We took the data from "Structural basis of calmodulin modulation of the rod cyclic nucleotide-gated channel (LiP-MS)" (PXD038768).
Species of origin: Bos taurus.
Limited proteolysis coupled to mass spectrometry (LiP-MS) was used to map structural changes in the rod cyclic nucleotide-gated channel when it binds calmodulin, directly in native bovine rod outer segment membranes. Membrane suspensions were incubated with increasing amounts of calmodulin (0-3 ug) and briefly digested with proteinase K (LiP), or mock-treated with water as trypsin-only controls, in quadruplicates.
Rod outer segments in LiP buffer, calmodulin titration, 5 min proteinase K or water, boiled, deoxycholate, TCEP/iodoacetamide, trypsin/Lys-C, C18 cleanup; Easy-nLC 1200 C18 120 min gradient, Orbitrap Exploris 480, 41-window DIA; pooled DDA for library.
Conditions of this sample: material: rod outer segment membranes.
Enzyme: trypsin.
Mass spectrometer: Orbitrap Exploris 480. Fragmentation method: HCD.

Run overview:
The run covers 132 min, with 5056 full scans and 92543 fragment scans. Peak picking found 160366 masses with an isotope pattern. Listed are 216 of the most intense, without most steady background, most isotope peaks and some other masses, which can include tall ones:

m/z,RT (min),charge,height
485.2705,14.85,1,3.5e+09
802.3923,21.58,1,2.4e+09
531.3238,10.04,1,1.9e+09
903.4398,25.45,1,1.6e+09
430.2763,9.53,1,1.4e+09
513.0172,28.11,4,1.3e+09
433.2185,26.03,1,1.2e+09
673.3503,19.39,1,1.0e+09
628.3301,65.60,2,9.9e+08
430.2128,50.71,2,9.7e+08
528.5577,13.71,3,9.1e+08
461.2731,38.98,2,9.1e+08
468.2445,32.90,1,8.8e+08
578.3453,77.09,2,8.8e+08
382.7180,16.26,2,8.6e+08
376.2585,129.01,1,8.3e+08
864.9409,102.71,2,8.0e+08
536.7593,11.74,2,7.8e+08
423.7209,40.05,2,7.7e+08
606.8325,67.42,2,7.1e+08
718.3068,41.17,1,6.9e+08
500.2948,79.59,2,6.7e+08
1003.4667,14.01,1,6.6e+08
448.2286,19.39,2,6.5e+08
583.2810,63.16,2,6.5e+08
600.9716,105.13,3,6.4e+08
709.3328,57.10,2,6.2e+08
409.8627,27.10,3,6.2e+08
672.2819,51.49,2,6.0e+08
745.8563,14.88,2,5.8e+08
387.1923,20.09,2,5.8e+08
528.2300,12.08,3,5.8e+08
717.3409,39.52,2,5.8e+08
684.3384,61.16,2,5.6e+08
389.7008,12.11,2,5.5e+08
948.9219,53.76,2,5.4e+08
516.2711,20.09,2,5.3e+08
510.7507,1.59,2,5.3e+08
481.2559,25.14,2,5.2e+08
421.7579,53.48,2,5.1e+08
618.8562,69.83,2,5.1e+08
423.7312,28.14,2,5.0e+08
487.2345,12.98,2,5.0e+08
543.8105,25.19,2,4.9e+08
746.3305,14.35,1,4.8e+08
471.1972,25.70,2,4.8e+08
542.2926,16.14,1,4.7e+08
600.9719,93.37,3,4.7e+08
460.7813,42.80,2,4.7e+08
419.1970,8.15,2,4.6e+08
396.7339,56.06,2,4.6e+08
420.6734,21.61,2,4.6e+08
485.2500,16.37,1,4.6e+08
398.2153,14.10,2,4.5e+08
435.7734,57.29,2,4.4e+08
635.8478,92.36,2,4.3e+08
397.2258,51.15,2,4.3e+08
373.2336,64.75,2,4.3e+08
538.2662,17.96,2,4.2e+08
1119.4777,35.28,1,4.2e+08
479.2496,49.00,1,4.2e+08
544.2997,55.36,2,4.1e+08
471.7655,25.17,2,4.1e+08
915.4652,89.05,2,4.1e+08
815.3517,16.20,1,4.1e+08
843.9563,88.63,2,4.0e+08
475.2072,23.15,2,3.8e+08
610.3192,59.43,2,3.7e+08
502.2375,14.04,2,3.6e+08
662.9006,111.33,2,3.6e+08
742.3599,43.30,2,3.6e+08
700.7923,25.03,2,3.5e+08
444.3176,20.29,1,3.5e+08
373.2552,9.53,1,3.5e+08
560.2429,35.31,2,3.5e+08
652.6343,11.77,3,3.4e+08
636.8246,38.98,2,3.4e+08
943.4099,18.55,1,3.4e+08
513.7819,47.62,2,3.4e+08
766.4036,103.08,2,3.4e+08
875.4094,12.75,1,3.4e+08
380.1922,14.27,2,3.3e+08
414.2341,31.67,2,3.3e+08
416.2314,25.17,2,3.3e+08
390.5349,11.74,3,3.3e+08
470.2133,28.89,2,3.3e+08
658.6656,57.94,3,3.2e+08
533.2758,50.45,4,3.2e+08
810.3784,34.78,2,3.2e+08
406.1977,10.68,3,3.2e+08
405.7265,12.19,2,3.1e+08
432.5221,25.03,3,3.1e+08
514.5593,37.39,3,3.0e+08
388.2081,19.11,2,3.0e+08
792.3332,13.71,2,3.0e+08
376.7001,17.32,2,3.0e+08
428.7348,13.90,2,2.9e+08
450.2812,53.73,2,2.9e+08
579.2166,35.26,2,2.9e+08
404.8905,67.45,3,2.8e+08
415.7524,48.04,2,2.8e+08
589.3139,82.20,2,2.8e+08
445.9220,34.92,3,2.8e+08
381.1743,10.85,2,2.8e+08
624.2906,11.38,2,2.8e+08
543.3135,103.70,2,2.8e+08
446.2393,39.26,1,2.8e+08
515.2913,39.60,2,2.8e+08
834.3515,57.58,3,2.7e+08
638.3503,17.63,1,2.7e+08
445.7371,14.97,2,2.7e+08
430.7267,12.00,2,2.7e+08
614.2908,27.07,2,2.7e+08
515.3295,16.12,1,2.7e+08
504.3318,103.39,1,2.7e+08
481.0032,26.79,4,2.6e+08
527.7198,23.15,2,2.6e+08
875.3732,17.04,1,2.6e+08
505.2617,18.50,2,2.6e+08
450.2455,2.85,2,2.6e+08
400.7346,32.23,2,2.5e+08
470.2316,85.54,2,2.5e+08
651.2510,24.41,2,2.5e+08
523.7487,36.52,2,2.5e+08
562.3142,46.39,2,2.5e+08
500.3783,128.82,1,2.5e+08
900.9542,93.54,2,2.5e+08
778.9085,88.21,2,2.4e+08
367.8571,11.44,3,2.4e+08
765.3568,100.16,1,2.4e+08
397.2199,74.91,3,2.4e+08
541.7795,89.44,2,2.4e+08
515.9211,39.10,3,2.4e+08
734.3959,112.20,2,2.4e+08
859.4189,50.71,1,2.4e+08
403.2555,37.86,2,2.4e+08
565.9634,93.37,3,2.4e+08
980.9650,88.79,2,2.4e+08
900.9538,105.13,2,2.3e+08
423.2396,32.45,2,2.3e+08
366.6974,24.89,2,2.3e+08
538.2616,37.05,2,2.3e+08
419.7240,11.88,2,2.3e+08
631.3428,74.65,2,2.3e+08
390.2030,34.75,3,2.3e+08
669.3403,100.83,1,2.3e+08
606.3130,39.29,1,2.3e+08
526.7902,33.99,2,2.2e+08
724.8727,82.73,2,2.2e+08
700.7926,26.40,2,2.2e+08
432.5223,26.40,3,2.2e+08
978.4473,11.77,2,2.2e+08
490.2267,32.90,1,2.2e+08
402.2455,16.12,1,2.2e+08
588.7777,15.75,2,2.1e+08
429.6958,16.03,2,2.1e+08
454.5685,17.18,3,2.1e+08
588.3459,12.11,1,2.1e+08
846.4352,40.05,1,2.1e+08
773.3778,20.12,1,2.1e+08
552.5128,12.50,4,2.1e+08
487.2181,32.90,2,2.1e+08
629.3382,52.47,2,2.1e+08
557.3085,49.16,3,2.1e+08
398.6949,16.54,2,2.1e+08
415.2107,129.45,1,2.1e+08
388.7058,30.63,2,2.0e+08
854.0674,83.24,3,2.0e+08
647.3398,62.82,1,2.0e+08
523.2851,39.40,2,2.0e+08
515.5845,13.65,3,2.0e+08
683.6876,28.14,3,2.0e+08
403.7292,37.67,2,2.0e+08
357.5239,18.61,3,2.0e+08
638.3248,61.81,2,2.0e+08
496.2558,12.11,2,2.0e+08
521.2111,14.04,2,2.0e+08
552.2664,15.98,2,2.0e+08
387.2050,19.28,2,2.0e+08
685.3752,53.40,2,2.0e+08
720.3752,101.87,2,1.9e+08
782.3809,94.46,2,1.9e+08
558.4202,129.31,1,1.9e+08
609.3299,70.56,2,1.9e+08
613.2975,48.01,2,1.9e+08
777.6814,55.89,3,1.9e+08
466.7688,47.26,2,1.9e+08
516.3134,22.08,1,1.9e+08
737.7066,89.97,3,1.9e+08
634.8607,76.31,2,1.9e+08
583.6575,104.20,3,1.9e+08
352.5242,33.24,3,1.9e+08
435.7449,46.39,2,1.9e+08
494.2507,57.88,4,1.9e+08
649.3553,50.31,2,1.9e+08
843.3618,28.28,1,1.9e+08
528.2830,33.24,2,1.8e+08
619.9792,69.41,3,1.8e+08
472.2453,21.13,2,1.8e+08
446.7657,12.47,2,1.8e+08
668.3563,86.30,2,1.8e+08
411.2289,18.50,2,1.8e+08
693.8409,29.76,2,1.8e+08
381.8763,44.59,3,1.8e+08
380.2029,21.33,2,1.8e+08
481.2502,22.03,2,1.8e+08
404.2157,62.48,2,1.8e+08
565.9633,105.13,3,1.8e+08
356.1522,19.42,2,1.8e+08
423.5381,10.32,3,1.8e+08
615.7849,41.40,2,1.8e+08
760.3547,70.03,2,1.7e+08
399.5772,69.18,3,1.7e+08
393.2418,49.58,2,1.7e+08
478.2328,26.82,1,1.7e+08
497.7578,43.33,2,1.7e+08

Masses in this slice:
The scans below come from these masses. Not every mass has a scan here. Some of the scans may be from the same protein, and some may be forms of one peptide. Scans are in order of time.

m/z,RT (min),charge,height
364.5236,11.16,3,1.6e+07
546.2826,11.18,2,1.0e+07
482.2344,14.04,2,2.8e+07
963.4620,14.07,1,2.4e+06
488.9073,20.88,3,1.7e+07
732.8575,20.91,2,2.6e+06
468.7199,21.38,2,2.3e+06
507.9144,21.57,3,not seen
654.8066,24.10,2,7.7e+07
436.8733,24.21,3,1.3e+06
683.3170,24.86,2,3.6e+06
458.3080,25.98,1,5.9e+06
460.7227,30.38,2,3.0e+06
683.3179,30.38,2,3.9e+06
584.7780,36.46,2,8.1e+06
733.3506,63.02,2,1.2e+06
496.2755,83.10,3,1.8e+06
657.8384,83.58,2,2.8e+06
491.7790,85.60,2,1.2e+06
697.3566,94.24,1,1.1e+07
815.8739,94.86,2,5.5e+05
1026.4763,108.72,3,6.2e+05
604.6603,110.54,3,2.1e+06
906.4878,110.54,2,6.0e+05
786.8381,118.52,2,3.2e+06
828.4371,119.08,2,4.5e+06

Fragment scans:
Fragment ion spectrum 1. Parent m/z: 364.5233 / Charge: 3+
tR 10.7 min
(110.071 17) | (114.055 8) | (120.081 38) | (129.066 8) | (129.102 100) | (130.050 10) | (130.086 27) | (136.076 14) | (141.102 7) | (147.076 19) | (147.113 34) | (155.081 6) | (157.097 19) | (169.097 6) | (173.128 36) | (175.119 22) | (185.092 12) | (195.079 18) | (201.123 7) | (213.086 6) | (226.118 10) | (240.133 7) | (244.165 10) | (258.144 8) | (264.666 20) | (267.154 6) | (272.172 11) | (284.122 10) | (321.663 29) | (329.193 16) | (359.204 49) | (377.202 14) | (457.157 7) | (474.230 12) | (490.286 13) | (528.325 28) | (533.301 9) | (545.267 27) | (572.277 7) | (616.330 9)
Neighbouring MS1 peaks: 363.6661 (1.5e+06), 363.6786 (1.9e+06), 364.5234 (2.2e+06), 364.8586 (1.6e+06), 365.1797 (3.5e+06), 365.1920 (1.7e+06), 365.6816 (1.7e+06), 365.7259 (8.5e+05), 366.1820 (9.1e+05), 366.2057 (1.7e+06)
Proposed peptide: KDDDKLTEK 90%
Explained peaks: b2-NH3^2 at 114.055, y1-H2O at 129.102, y1-NH3 at 130.086, y1 at 147.113, b2-H2O at 226.118, y2-H2O at 258.144, y3 at 377.202, b4-NH3 at 457.157, y4 at 490.286

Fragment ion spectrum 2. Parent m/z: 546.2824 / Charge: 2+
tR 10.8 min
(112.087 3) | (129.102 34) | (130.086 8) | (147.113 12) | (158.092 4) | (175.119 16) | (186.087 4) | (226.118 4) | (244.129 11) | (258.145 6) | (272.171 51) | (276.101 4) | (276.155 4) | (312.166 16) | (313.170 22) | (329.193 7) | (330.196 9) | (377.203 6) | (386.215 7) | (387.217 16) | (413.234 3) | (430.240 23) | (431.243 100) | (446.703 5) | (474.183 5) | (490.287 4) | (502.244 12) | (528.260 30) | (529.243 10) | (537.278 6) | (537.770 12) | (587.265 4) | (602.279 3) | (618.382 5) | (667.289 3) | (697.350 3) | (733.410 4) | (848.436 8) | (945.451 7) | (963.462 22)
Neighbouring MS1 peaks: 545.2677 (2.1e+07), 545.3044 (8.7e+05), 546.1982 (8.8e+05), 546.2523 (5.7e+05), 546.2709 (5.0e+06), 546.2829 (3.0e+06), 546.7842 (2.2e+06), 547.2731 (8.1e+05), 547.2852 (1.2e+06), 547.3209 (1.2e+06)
Same neutral mass as scan 1, in a different charge state and at about the same time. The peaks in common include that scan's y1, y3 and y4.
Proposed peptide: KDDDKLTEK 99%
Explained peaks: y1-H2O at 129.102, y1-NH3 at 130.086, y1 at 147.113, b2-H2O at 226.118, b2 at 244.129, y2-H2O at 258.145, y2 at 276.155, y3 at 377.203, b4 at 474.183, y4 at 490.287, precursor-H2O^2 at 537.278, precursor-NH3^2 at 537.770, b5 at 602.279, y5 at 618.382, b6-H2O at 697.350, y6 at 733.410, y7 at 848.436, b8 at 945.451, y8 at 963.462

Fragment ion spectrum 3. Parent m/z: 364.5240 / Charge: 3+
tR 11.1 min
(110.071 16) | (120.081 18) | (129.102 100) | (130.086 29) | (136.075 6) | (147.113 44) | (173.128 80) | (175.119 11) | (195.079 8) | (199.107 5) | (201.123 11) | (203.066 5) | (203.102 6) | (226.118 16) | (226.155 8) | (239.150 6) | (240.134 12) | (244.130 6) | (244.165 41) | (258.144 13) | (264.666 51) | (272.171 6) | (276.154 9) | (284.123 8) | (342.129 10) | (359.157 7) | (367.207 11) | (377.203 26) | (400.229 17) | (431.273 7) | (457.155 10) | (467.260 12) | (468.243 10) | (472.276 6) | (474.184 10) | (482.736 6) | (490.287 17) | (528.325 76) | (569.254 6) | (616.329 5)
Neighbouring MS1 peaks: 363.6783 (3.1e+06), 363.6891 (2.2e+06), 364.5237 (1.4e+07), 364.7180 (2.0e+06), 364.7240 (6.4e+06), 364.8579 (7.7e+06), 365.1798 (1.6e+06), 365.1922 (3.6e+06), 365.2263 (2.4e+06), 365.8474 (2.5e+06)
Same neutral mass as scan 2, at another charge and at about the same time. The peaks in common include scan 2's b2, b4, y1, y2, y3 and y4.
Proposed peptide: KDDDKLTEK 99%
Explained peaks: y1-H2O at 129.102, y1-NH3 at 130.086, y1 at 147.113, b2-H2O at 226.118, b2 at 244.130, y2-H2O at 258.144, y2 at 276.154, b3-NH3 at 342.129, b3 at 359.157, y6^2 at 367.207, y3 at 377.203, b4-NH3 at 457.155, y4-H2O at 472.276, b4 at 474.184, y4 at 490.287

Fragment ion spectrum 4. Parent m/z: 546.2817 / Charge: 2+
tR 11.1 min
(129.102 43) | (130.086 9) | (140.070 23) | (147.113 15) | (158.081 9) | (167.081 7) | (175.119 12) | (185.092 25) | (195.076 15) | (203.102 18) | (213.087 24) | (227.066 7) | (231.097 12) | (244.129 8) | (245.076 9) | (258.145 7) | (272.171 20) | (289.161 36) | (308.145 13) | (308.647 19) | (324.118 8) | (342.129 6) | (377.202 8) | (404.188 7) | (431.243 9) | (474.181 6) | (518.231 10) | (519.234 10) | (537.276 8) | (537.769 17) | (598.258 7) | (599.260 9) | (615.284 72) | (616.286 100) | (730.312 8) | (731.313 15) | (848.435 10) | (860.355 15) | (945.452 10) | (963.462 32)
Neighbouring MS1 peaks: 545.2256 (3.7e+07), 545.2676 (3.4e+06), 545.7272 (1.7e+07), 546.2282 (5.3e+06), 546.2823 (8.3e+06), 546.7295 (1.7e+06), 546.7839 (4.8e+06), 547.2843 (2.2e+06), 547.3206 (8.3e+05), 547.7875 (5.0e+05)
Same neutral mass as scan 3, at another charge and at about the same time. Recurring here: scan 3's b2, b4, y1 and y3.
Proposed peptide: KDDDKLTEK 99%
Explained peaks: y1-H2O at 129.102, y1-NH3 at 130.086, y1 at 147.113, b2 at 244.129, y2-H2O at 258.145, b3-NH3 at 342.129, y3 at 377.202, b4 at 474.181, precursor-H2O^2 at 537.276, precursor-NH3^2 at 537.769, y7 at 848.435, b8 at 945.452, y8 at 963.462

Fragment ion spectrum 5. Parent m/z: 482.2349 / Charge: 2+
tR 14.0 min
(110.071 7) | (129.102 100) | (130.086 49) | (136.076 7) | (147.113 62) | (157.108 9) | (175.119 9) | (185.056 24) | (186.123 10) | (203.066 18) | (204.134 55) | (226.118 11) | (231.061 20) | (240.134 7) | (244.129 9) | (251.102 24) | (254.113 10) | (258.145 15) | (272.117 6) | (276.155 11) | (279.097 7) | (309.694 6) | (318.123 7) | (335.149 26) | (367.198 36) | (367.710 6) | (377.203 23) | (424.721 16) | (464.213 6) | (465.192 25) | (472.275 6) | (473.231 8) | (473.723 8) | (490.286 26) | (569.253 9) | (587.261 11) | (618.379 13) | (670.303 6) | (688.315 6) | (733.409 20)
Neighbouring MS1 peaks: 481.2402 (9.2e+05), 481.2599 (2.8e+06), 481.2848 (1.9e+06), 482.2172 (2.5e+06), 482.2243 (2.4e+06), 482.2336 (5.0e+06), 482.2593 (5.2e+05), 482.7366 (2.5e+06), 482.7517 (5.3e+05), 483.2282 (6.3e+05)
Compared with scan 1, this peptide measures about 128.09 Da lighter. Recurring here: scan 1's y1, y3 and y4.
Proposed peptide: DDDKLTEK 99%
Explained peaks: y1-H2O at 129.102, y1-NH3 at 130.086, y1 at 147.113, a2 at 203.066, b2 at 231.061, int(DK) at 244.129, y2-H2O at 258.145, y2 at 276.155, y5^2 at 309.694, y3 at 377.203, y7^2 at 424.721, y4-H2O at 472.275, precursor-H2O^2 at 473.231, precursor-NH3^2 at 473.723, y4 at 490.286, b5-H2O at 569.253, b5 at 587.261, y5 at 618.379, b6-H2O at 670.303, b6 at 688.315, y6 at 733.409

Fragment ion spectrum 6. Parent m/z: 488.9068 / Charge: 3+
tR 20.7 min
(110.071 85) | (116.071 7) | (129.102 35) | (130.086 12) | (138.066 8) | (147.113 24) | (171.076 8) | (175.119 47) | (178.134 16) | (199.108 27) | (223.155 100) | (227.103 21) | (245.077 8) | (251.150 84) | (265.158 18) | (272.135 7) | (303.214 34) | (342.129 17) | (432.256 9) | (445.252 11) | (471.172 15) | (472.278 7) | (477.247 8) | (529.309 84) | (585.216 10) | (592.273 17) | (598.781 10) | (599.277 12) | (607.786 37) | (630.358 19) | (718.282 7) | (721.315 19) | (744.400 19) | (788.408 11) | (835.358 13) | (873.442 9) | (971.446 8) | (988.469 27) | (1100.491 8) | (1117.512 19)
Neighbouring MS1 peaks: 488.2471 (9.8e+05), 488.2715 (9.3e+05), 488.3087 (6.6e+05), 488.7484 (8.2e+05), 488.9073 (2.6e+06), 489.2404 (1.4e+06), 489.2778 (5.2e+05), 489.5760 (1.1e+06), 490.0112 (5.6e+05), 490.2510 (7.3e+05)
Proposed peptide: HLPEDENTPEKR 99%
Explained peaks: imm. H at 110.071, y1 at 175.119, int(TP) at 199.108, a2 at 223.155, int(PE) at 227.103, int(ED) at 245.077, b2 at 251.150, y4^2 at 265.158, y2 at 303.214, int(PED) at 342.129, y3 at 432.256, int(PEDE) at 471.172, b4 at 477.247, y4 at 529.309, int(PEDEN) at 585.216, b5 at 592.273, y10-H2O^2 at 598.781, y10-NH3^2 at 599.277, y10^2 at 607.786, y5 at 630.358, b6 at 721.315, y6 at 744.400, b7 at 835.358, y7 at 873.442, y8-NH3 at 971.446, y8 at 988.469, y9-NH3 at 1100.491, y9 at 1117.512

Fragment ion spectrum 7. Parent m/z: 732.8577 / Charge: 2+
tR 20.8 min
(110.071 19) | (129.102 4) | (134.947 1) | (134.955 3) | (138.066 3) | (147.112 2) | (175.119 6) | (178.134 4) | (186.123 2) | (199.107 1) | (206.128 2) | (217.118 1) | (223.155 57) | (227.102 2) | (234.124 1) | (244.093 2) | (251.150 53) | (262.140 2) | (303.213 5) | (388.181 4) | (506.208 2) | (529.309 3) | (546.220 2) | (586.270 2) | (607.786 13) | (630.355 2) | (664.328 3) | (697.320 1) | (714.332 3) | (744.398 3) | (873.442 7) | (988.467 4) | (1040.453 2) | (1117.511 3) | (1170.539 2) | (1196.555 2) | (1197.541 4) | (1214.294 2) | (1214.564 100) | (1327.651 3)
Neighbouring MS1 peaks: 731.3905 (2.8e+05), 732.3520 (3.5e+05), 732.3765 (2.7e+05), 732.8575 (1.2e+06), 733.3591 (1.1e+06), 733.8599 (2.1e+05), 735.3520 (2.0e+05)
Same neutral mass as scan 6, in a different charge state and at about the same time. Recurring here: scan 6's y2, y4, y5, y6, y7, y8, y9 and y10^2.
Proposed peptide: HLPEDENTPEKR 99%
Explained peaks: imm. H at 110.071, y1 at 175.119, int(TP) at 199.107, a2 at 223.155, int(PE) at 227.102, int(EN) at 244.093, b2 at 251.150, y2 at 303.213, y4 at 529.309, y10^2 at 607.786, y5 at 630.355, y11^2 at 664.328, y6 at 744.398, y7 at 873.442, y8 at 988.467, y9 at 1117.511, y10-H2O at 1196.555, y10-NH3 at 1197.541, y10 at 1214.564, y11 at 1327.651

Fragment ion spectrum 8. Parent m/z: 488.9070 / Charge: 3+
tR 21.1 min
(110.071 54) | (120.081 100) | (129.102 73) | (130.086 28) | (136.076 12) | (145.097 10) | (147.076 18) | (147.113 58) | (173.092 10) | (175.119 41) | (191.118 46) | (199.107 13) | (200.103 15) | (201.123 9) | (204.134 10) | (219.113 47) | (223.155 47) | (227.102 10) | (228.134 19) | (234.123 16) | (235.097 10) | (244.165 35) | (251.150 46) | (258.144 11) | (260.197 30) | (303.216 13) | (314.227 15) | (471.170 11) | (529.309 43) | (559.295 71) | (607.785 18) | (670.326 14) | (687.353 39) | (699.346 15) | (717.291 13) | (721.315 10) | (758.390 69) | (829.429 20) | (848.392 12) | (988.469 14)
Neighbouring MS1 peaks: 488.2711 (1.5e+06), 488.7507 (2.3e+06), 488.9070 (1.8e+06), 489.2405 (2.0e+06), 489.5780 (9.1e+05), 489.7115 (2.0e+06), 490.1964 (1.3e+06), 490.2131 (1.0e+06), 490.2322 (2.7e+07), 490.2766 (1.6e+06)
The same precursor as scan 6 and at about the same time. The peaks in common include scan 6's b2, b6, y1, y2, y4, y8 and y10^2.
Proposed peptide: HLPEDENTPEKR 99%
Explained peaks: imm. H at 110.071, y1 at 175.119, a2 at 223.155, b2 at 251.150, y2 at 303.216, int(PEDE) at 471.170, y4 at 529.309, y10^2 at 607.785, b6 at 721.315, y8 at 988.469

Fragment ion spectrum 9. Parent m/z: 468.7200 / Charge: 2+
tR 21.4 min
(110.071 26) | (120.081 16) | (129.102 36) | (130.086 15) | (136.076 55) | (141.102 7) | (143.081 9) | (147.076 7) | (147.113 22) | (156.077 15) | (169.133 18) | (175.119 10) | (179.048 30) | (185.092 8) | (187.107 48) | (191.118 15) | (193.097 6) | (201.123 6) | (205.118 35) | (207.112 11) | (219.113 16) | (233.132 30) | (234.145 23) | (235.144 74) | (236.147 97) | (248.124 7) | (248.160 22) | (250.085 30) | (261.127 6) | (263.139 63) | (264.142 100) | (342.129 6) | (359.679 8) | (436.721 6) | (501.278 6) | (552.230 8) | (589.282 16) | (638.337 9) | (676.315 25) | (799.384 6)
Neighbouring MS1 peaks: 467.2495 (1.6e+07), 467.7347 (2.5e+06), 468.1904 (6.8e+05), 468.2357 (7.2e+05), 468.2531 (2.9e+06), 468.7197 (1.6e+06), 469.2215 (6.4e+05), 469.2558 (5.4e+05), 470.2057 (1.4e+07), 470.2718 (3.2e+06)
Proposed peptide: M[+15.9949]ISPEDTK 90%
Explained peaks: y1-H2O at 129.102, y1-NH3 at 130.086, y1 at 147.113, a2 at 233.132, y2 at 248.160, b2 at 261.127, precursor-CH4SO^2 at 436.721, y5 at 589.282, y6 at 676.315

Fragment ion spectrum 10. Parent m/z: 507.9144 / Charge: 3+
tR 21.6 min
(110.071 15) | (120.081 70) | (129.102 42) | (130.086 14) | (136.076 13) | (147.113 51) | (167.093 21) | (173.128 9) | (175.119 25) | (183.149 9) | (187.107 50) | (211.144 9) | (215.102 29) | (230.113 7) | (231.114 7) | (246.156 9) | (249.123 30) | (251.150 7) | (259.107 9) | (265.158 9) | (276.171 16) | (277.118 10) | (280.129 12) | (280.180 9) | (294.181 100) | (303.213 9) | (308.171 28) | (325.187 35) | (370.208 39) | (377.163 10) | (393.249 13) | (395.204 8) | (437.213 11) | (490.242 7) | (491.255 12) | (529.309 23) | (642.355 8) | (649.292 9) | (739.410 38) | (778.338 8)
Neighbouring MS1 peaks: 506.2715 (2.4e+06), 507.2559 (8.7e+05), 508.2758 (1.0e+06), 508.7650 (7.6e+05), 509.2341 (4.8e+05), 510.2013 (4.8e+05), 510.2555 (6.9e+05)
Relative to scan 7, this peptide measures about 57.02 Da heavier. Recurring here: scan 7's y1, y2 and y4. Moved by the same mass: scan 7's b2 to 308.171.
Proposed peptide: H[+57.0215]LPEDENTPEKR 55%; else [+57.0215]-HLPEDENTPEKR 10%; else something else 35%
These differ only in where the modification sits.
Explained peaks, assuming the first: imm. H at 110.071, a1 at 167.093, y1 at 175.119, y4^2 at 265.158, a2 at 280.180, y2 at 303.213, b2 at 308.171, y4 at 529.309, b5 at 649.292, b6 at 778.338

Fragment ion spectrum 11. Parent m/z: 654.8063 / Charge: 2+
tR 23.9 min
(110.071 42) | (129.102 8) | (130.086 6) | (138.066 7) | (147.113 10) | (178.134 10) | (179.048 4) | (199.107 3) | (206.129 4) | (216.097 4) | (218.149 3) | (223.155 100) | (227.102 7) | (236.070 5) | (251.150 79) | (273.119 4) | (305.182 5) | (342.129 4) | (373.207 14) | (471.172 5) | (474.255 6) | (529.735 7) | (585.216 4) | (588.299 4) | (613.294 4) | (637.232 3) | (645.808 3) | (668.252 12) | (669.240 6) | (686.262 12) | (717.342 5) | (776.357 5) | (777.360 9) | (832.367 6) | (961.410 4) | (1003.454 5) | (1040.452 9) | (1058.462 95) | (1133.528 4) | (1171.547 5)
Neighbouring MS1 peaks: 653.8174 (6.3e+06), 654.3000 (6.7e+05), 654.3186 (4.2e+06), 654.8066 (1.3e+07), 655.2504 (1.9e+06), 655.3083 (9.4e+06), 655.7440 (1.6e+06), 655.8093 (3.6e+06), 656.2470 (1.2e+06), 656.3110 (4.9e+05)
Relative to scan 6, this peptide measures about 156.10 Da lighter. Shared peaks include that scan's b2. Moved by the same mass: that scan's y2 to 147.113 (y1 here), y4 to 373.207 (y3 here), y5 to 474.255 (y4 here), y6 to 588.299 (y5 here), y7 to 717.342 (y6 here).
Proposed peptide: HLPEDENTPEK 99%
Explained peaks: imm. H at 110.071, y1-H2O at 129.102, y1-NH3 at 130.086, y1 at 147.113, int(TP) at 199.107, int(NT) at 216.097, a2 at 223.155, int(PE) at 227.102, b2 at 251.150, int(PED) at 342.129, y3 at 373.207, int(PEDE) at 471.172, y4 at 474.255, y9^2 at 529.735, int(PEDEN) at 585.216, y5 at 588.299, int(PEDENT) at 686.262, y6 at 717.342, y7 at 832.367, y8 at 961.410, y9-H2O at 1040.452, y9 at 1058.462, y10 at 1171.547

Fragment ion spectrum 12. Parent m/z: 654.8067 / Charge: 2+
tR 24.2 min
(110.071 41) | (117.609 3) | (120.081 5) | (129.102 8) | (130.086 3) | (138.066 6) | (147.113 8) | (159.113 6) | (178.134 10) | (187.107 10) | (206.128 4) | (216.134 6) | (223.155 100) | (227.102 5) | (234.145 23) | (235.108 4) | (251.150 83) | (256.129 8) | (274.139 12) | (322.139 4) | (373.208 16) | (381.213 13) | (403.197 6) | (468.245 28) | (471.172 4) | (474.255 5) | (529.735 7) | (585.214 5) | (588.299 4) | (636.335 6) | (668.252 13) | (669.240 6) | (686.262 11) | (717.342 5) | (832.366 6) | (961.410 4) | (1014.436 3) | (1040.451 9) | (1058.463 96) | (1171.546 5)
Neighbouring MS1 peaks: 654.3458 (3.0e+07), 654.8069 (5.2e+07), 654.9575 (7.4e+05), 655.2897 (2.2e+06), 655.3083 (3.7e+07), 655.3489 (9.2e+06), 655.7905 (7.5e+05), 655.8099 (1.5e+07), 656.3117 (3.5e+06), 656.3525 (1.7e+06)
The same precursor as scan 11 and at about the same time. Recurring here: scan 11's y4, y5, y6, y7, y8, y9, y9^2 and y10.
Proposed peptide: HLPEDENTPEK 99%
Explained peaks: imm. H at 110.071, y1-H2O at 129.102, y1-NH3 at 130.086, y1 at 147.113, a2 at 223.155, int(PE) at 227.102, b2 at 251.150, y3 at 373.208, int(PEDE) at 471.172, y4 at 474.255, y9^2 at 529.735, int(PEDEN) at 585.214, y5 at 588.299, int(PEDENT) at 686.262, y6 at 717.342, y7 at 832.366, y8 at 961.410, y9-H2O at 1040.451, y9 at 1058.463, y10 at 1171.546

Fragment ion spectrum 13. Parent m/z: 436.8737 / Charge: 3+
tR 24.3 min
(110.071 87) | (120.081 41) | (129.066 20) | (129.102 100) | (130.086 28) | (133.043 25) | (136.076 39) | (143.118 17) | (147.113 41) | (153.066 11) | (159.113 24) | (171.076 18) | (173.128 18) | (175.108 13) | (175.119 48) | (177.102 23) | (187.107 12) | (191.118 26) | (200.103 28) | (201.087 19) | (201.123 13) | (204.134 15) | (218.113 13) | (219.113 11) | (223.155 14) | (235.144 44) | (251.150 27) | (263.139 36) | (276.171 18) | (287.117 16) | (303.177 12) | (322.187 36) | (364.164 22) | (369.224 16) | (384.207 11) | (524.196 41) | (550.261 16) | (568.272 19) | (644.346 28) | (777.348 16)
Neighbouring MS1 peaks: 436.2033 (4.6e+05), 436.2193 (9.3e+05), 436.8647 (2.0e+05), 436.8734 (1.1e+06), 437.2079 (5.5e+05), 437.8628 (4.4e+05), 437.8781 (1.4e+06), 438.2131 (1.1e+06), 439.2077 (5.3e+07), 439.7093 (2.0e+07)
Compared with scan 6, this peptide measures about 156.10 Da lighter. Shared peaks include scan 6's b2. Shifted by that mass, divided by the ion's charge: that scan's y2 to 147.113 (y1 here), y4^2 to 187.107 (y3^2 here).
Proposed peptide: HLPEDENTPEK 90%
Explained peaks: imm. H at 110.071, y1-H2O at 129.102, y1-NH3 at 130.086, y1 at 147.113, y3^2 at 187.107, a2 at 223.155, b2 at 251.150

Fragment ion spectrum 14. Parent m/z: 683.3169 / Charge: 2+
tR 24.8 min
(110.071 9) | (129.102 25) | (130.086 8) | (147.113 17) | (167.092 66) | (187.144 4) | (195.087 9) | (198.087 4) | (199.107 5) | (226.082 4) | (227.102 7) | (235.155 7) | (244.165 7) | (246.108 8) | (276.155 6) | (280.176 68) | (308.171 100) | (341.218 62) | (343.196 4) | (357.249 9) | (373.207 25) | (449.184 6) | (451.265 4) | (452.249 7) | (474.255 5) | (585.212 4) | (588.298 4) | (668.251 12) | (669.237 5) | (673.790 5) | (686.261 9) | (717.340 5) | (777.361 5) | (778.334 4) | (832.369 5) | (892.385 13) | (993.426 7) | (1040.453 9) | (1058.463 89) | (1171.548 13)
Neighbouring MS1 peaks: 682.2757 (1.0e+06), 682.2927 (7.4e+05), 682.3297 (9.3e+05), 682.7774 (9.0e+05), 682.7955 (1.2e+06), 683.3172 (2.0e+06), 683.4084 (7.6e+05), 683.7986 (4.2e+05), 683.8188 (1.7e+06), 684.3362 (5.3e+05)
Relative to scan 12, the neutral mass is about 57.02 Da heavier. Recurring here: scan 12's y1, y3, y4, y5, y6, y7, y9 and y10. Shifted by that mass: that scan's b2 to 308.171.
Proposed peptide: H[+57.0215]LPEDENTPEK 50%; else [+57.0215]-HLPEDENTPEK 40%
These differ only in where the modification sits.
Explained peaks, assuming the first: imm. H at 110.071, y1-H2O at 129.102, y1-NH3 at 130.086, y1 at 147.113, a1 at 167.092, int(TP) at 199.107, int(PE) at 227.102, y2 at 276.155, a2 at 280.176, b2 at 308.171, y3 at 373.207, y4 at 474.255, int(PEDEN) at 585.212, y5 at 588.298, int(PEDENT) at 686.261, y6 at 717.340, b6 at 778.334, y7 at 832.369, b7 at 892.385, b8 at 993.426, y9-H2O at 1040.453, y9 at 1058.463, y10 at 1171.548

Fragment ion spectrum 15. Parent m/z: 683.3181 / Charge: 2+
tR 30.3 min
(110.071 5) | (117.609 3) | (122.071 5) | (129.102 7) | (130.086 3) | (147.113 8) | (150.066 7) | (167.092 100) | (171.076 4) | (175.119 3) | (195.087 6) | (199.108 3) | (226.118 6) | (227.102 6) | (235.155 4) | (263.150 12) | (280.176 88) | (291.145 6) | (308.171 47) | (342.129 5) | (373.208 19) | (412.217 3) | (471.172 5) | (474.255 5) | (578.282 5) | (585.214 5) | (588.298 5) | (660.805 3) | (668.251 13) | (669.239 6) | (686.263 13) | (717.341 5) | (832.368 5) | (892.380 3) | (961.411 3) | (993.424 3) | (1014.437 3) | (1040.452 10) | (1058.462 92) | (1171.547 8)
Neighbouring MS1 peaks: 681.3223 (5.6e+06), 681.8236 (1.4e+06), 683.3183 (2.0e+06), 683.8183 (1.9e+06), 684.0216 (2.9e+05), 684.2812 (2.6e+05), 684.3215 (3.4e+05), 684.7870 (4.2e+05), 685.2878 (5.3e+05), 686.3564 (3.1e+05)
Against scan 12, the neutral mass is about 57.02 Da heavier. Recurring here: scan 12's y3, y4, y5, y6, y7, y8, y9 and y10. Shifted by that mass: that scan's b2 to 308.171.
Proposed peptide: H[+57.0215]LPEDENTPEK 55%; else [+57.0215]-HLPEDENTPEK 35%
These differ only in where the modification sits.
Explained peaks, assuming the first: imm. H at 110.071, y1-H2O at 129.102, y1-NH3 at 130.086, y1 at 147.113, a1 at 167.092, int(TP) at 199.108, int(PE) at 227.102, a2 at 280.176, b2 at 308.171, int(PED) at 342.129, y3 at 373.208, int(PEDE) at 471.172, y4 at 474.255, int(PEDEN) at 585.214, y5 at 588.298, int(PEDENT) at 686.263, y6 at 717.341, y7 at 832.368, b7 at 892.380, y8 at 961.411, b8 at 993.424, y9-H2O at 1040.452, y9 at 1058.462, y10 at 1171.547

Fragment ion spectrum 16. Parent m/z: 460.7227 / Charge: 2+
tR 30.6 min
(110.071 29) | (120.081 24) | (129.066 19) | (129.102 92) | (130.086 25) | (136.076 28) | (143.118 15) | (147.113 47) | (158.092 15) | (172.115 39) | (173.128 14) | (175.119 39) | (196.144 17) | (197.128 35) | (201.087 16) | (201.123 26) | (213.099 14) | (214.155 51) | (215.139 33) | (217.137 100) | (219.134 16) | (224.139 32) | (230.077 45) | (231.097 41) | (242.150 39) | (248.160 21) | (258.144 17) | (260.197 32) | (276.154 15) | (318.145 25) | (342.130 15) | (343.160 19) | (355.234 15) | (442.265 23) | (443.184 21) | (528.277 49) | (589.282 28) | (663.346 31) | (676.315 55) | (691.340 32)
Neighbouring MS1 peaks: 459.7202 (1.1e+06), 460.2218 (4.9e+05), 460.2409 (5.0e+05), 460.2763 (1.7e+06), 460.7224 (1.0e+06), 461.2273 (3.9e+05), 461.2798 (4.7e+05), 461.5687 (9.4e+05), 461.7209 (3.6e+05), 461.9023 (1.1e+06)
Against scan 9, this peptide measures about 15.99 Da lighter. Shared peaks include that scan's y1, y2, y5 and y6.
Proposed peptide: MISPEDTK 98%
Explained peaks: y1-H2O at 129.102, y1-NH3 at 130.086, y1 at 147.113, a2 at 217.137, y2 at 248.160, int(PED) at 342.130, y5 at 589.282, y6 at 676.315

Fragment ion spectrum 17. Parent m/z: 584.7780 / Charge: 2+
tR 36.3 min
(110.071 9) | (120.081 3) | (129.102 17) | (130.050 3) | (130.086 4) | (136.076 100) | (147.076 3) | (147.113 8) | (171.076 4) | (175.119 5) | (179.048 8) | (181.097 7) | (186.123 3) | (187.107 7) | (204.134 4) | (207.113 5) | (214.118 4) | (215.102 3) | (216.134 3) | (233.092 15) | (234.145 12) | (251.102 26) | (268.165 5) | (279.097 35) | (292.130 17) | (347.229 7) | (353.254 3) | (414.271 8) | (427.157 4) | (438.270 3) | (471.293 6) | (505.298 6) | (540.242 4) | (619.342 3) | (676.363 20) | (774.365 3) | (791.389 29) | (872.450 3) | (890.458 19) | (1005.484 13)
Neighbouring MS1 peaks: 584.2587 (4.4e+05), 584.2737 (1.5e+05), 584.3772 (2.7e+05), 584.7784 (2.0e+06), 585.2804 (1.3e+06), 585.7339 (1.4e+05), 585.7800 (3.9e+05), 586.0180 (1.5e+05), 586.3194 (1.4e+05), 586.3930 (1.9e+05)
Proposed peptide: YDVDGNGTISK 99%
Explained peaks: y1-H2O at 129.102, y1-NH3 at 130.086, imm. Y at 136.076, y1 at 147.113, int(DV-CO) at 187.107, int(DV) at 215.102, y2-H2O at 216.134, y2 at 234.145, a2 at 251.102, b2 at 279.097, y3 at 347.229, y5 at 505.298, y6 at 619.342, y7 at 676.363, y8-NH3 at 774.365, y8 at 791.389, y9-H2O at 872.450, y9 at 890.458, y10 at 1005.484

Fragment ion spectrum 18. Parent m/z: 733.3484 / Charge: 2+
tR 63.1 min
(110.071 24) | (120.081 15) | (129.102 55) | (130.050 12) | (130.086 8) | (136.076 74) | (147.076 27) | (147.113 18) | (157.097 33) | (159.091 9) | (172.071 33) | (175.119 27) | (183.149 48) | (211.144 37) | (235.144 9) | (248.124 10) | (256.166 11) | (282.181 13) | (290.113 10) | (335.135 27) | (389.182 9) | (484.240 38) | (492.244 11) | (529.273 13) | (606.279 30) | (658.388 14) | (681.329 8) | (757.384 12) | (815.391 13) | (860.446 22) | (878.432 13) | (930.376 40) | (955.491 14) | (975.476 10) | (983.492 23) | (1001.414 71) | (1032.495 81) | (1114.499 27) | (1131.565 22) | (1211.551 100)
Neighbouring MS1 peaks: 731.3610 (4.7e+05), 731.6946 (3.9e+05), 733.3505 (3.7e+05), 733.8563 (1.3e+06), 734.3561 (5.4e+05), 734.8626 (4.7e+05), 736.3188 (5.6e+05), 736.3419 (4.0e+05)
Proposed peptide: GNYVGDSDLQLER 99%
Explained peaks: imm. Y at 136.076, b2 at 172.071, y1 at 175.119, b3 at 335.135, y5 at 658.388, y7 at 860.446, y8 at 975.476, y9 at 1032.495, y10 at 1131.565

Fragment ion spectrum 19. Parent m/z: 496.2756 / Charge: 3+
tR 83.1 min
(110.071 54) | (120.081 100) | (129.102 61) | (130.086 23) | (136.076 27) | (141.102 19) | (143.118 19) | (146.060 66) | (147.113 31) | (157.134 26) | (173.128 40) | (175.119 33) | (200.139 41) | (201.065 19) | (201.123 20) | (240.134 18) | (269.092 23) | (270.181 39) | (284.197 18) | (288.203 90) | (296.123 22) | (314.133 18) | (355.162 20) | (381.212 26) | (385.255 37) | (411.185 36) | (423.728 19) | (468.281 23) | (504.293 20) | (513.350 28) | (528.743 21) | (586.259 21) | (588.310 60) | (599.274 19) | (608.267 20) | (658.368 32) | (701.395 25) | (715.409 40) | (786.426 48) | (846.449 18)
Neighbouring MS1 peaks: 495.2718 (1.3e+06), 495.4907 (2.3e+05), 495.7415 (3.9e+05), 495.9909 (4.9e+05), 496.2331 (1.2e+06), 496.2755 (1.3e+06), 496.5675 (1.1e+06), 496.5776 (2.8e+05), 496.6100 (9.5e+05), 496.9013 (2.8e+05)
Proposed peptide: SLRFPGQLNADLR 99%
Explained peaks: imm. F at 120.081, a2 at 173.128, y1 at 175.119, b2 at 201.123, y2 at 288.203, b4 at 504.293, y5 at 588.310, b6 at 658.368, y6 at 701.395, b7 at 786.426

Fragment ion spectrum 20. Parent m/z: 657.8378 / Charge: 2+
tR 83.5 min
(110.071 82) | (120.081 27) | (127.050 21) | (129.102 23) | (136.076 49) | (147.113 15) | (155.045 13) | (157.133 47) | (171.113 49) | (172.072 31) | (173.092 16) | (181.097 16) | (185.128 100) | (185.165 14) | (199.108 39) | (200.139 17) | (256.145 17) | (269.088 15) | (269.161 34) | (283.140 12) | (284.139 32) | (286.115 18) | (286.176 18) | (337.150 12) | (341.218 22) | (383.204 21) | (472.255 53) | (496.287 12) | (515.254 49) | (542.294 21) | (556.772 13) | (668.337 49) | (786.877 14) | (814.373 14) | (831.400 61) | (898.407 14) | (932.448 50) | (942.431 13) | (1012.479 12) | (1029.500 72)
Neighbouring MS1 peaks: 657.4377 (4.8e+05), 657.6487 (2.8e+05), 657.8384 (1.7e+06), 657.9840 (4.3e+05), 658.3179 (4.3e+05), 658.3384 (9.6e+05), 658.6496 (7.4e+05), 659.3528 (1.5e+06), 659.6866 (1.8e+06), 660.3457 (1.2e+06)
Proposed peptide: LATPTYGDLNHL 99%
Explained peaks: imm. H at 110.071, imm. Y at 136.076, a2 at 157.133, int(TP-CO) at 171.113, int(AT) at 173.092, int(TP-H2O) at 181.097, b2 at 185.128, int(TP) at 199.108, y2 at 269.161, b3 at 286.176, y3 at 383.204, y4 at 496.287, y9^2 at 515.254, y10-H2O^2 at 556.772, y6 at 668.337, y7-NH3 at 814.373, y7 at 831.400, y8 at 932.448, y9-NH3 at 1012.479, y9 at 1029.500

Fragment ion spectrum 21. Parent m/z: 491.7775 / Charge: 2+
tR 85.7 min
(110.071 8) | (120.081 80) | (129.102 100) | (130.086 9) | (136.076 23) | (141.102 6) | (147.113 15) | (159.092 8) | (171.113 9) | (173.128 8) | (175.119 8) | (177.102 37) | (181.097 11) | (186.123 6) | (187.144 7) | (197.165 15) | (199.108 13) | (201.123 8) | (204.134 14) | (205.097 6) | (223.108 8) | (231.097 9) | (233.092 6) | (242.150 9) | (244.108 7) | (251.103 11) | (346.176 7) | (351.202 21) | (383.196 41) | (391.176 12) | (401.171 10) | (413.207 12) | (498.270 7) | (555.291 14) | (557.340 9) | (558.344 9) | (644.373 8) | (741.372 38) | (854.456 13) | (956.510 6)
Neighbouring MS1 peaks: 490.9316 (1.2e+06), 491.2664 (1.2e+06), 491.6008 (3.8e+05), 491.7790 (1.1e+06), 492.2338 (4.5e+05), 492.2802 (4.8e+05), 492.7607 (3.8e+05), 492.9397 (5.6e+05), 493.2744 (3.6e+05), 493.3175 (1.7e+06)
Proposed peptide: KIWGFFGK 99%
Explained peaks: imm. F at 120.081, y1-H2O at 129.102, y1-NH3 at 130.086, y1 at 147.113, imm. W at 159.092, y2-H2O at 186.123, y2 at 204.134, y3 at 351.202, int(WGF) at 391.176, y4 at 498.270, y5 at 555.291, y6 at 741.372, y7 at 854.456

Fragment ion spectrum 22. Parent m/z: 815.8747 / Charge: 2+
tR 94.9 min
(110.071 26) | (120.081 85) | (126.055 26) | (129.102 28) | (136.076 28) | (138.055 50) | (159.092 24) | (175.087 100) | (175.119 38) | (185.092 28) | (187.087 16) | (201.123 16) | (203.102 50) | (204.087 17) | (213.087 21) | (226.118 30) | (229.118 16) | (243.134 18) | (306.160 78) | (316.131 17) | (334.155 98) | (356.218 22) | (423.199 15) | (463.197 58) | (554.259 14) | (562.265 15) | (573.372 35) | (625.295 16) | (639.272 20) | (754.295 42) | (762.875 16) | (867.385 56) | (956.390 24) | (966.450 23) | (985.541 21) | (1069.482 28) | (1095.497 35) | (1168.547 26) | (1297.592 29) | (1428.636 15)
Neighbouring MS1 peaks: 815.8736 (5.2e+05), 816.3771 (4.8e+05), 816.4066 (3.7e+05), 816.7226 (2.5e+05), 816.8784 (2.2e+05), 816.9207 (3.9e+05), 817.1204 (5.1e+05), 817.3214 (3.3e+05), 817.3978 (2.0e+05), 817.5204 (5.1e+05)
Proposed peptide: FWEVISDEHGIDPS 90%
Explained peaks: imm. H at 110.071, imm. F at 120.081, imm. W at 159.092, y2-H2O at 185.092, int(IS) at 201.123, y2 at 203.102, int(DP) at 213.087, int(EV) at 229.118, a2 at 306.160, int(WE) at 316.131, b2 at 334.155, int(HGID) at 423.199, b3 at 463.197, b4 at 562.265, y6 at 625.295, y9 at 956.390, y10 at 1069.482, y11 at 1168.547, y12 at 1297.592, b12 at 1428.636

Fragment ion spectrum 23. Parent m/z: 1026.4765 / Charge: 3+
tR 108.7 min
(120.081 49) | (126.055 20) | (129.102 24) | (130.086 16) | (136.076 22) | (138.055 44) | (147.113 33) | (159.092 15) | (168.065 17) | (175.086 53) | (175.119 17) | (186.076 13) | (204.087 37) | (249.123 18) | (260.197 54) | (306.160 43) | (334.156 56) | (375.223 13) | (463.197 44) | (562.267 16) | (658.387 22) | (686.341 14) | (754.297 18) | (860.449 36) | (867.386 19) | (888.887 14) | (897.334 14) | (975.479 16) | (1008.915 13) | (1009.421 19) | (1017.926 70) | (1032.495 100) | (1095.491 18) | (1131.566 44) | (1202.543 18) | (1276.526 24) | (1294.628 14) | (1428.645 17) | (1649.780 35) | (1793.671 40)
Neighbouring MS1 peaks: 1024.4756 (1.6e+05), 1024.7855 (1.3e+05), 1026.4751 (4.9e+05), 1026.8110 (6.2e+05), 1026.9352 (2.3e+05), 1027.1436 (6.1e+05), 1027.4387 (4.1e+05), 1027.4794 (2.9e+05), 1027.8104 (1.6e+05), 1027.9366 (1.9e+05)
Relative to scan 22, the neutral mass is about 1446.67 Da heavier. Recurring here: scan 22's b2, b3, b4 and b12. Shifted by that mass: that scan's y2 to 1649.780 (y15 here).
Proposed peptide: FWEVISDEHGIDPSGNYVGDSDLQLER 90%
Explained peaks: imm. F at 120.081, imm. Y at 136.076, imm. W at 159.092, y1 at 175.119, a2 at 306.160, b2 at 334.156, b3 at 463.197, b4 at 562.267, y5 at 658.387, y7 at 860.449, y8 at 975.479, y9 at 1032.495, y10 at 1131.566, y11 at 1294.628, b12 at 1428.645, y15 at 1649.780

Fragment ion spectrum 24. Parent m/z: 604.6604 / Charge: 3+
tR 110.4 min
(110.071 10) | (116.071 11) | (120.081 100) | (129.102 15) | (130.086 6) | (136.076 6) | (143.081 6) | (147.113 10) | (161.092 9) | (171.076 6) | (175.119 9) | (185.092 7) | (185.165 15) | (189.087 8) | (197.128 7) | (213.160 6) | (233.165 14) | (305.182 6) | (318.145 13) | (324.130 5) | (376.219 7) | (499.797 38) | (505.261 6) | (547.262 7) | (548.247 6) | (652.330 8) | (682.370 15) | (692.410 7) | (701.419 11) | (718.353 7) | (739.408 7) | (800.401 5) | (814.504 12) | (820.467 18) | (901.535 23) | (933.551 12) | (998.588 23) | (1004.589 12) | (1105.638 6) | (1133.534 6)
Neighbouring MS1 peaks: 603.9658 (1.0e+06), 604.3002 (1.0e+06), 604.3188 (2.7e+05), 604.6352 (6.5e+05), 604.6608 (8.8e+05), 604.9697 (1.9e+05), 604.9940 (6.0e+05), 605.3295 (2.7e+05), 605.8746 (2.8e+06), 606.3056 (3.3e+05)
Proposed peptide: STFIGNSTAIQELFKR 99%
Explained peaks: imm. F at 120.081, a2 at 161.092, b2-H2O at 171.076, y1 at 175.119, b2 at 189.087, b3-H2O at 318.145, y12^2 at 682.370, y5 at 692.410, y6 at 820.467, y7 at 933.551, y8 at 1004.589, y9 at 1105.638

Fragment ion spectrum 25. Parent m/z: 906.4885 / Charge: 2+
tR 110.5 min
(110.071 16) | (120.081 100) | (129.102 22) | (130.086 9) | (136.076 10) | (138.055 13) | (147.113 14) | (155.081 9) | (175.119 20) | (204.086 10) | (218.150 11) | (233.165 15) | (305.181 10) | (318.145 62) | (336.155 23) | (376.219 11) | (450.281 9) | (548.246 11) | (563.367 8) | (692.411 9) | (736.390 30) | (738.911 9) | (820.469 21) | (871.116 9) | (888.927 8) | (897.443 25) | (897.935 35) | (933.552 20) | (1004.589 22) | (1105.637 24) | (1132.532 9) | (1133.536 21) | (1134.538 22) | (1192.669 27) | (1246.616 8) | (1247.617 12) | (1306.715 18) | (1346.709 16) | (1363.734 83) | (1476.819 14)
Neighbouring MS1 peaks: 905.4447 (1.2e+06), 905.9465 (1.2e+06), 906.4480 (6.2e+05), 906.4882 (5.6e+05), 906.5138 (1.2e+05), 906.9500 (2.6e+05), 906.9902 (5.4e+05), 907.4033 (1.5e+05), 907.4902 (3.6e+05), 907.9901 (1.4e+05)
Same neutral mass as scan 24, at another charge and at about the same time. Recurring here: that scan's y1, y5, y6, y7, y8 and y9.
Proposed peptide: STFIGNSTAIQELFKR 99%
Explained peaks: imm. F at 120.081, y1 at 175.119, b3-H2O at 318.145, b3 at 336.155, y3 at 450.281, y4 at 563.367, y5 at 692.411, y13^2 at 738.911, y6 at 820.469, y7 at 933.552, y8 at 1004.589, y9 at 1105.637, y10 at 1192.669, y11 at 1306.715, y12-NH3 at 1346.709, y12 at 1363.734, y13 at 1476.819

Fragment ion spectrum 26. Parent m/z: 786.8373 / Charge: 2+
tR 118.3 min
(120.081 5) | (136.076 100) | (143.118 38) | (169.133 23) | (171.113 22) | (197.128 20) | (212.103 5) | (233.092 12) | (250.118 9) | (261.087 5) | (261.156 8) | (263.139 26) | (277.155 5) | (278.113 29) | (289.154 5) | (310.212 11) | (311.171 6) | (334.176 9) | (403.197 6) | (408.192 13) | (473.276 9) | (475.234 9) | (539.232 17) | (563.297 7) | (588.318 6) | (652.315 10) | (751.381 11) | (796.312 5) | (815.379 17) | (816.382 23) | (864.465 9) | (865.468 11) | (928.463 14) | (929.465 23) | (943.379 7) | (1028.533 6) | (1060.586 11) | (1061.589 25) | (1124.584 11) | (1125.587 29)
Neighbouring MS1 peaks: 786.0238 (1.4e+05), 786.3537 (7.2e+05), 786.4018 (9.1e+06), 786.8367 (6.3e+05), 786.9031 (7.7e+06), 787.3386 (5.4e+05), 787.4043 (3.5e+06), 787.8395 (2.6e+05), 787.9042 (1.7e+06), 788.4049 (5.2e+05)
Proposed peptide: not identified

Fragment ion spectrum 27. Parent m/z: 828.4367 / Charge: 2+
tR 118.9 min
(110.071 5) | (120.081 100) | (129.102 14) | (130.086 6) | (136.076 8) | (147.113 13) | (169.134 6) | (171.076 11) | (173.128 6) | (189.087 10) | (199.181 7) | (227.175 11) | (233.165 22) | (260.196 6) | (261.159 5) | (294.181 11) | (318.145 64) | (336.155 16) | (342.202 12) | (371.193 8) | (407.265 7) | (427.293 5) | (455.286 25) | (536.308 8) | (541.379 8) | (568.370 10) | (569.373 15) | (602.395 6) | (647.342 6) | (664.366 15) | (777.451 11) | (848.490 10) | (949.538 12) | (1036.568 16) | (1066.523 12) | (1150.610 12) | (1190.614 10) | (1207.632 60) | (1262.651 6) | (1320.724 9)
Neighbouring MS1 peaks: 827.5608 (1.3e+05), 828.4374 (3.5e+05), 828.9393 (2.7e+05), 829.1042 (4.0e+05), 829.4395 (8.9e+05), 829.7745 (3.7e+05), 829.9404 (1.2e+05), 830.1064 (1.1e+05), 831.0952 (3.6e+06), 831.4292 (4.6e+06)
Against scan 24, the neutral mass is about 156.10 Da lighter. The peaks in common include scan 24's b2. Moved by the same mass: scan 24's y5 to 536.308 (y4 here), y6 to 664.366 (y5 here), y7 to 777.451 (y6 here), y8 to 848.490 (y7 here), y9 to 949.538 (y8 here).
Proposed peptide: STFIGNSTAIQELFK 99%
Explained peaks: imm. F at 120.081, y1-H2O at 129.102, y1-NH3 at 130.086, y1 at 147.113, b2-H2O at 171.076, b2 at 189.087, int(FI-CO) at 233.165, int(FI) at 261.159, y2 at 294.181, b3-H2O at 318.145, b3 at 336.155, int(IQE) at 371.193, y3 at 407.265, y4 at 536.308, y5-NH3 at 647.342, y5 at 664.366, y6 at 777.451, y7 at 848.490, y8 at 949.538, y9 at 1036.568, y10 at 1150.610, y11-NH3 at 1190.614, y11 at 1207.632, y12 at 1320.724

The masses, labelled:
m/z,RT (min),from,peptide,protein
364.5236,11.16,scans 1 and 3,KDDDKLTEK,RCVRN
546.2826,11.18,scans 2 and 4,KDDDKLTEK,RCVRN
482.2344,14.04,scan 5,DDDKLTEK,RCVRN
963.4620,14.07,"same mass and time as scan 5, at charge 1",DDDKLTEK,RCVRN
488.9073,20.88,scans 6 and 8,HLPEDENTPEKR,RCVRN
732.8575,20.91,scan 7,HLPEDENTPEKR,RCVRN
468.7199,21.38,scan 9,M[+15.9949]ISPEDTK,RCVRN
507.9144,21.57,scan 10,H[+57.0215]LPEDENTPEKR (uncertain),"RCVRN, if the peptide is right"
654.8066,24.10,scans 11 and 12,HLPEDENTPEK,RCVRN
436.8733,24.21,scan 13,HLPEDENTPEK,RCVRN
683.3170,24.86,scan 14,H[+57.0215]LPEDENTPEK (site uncertain),RCVRN
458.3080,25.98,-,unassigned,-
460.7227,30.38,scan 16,MISPEDTK,RCVRN
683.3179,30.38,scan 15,H[+57.0215]LPEDENTPEK (site uncertain),RCVRN
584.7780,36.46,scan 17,YDVDGNGTISK,RCVRN
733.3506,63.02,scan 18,GNYVGDSDLQLER,TUBB3
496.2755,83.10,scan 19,SLRFPGQLNADLR,TUBB3 (or a close relative)
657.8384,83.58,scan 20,LATPTYGDLNHL,TUBB3
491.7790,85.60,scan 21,KIWGFFGK,RCVRN
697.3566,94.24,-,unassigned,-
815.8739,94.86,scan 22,FWEVISDEHGIDPS,TUBB3
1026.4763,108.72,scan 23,FWEVISDEHGIDPSGNYVGDSDLQLER,TUBB3
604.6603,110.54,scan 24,STFIGNSTAIQELFKR,TUBB3
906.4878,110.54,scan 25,STFIGNSTAIQELFKR,TUBB3
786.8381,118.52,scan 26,unassigned,-
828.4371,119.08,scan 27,STFIGNSTAIQELFK,TUBB3

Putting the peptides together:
- Scans 1, 2, 3, 4, 5, 6, 7, 8, 9, 11, 12, 13, 14, 15, 16, 17 and 21: 7 peptides of Recoverin (RCVRN, P21457). These scans cover residues 109-119, 132-151 and 154-170 of its 202 residues. Scan 10 may belong here too.
- Scans 18, 19, 20, 22, 23, 24, 25 and 27: 7 peptides of Tubulin beta-3 chain (TUBB3, Q2T9S0). These scans cover residues 20-46, 217-228, 239-251 and 365-380 of its 450 residues. 1 of the peptides could also come from a close relative.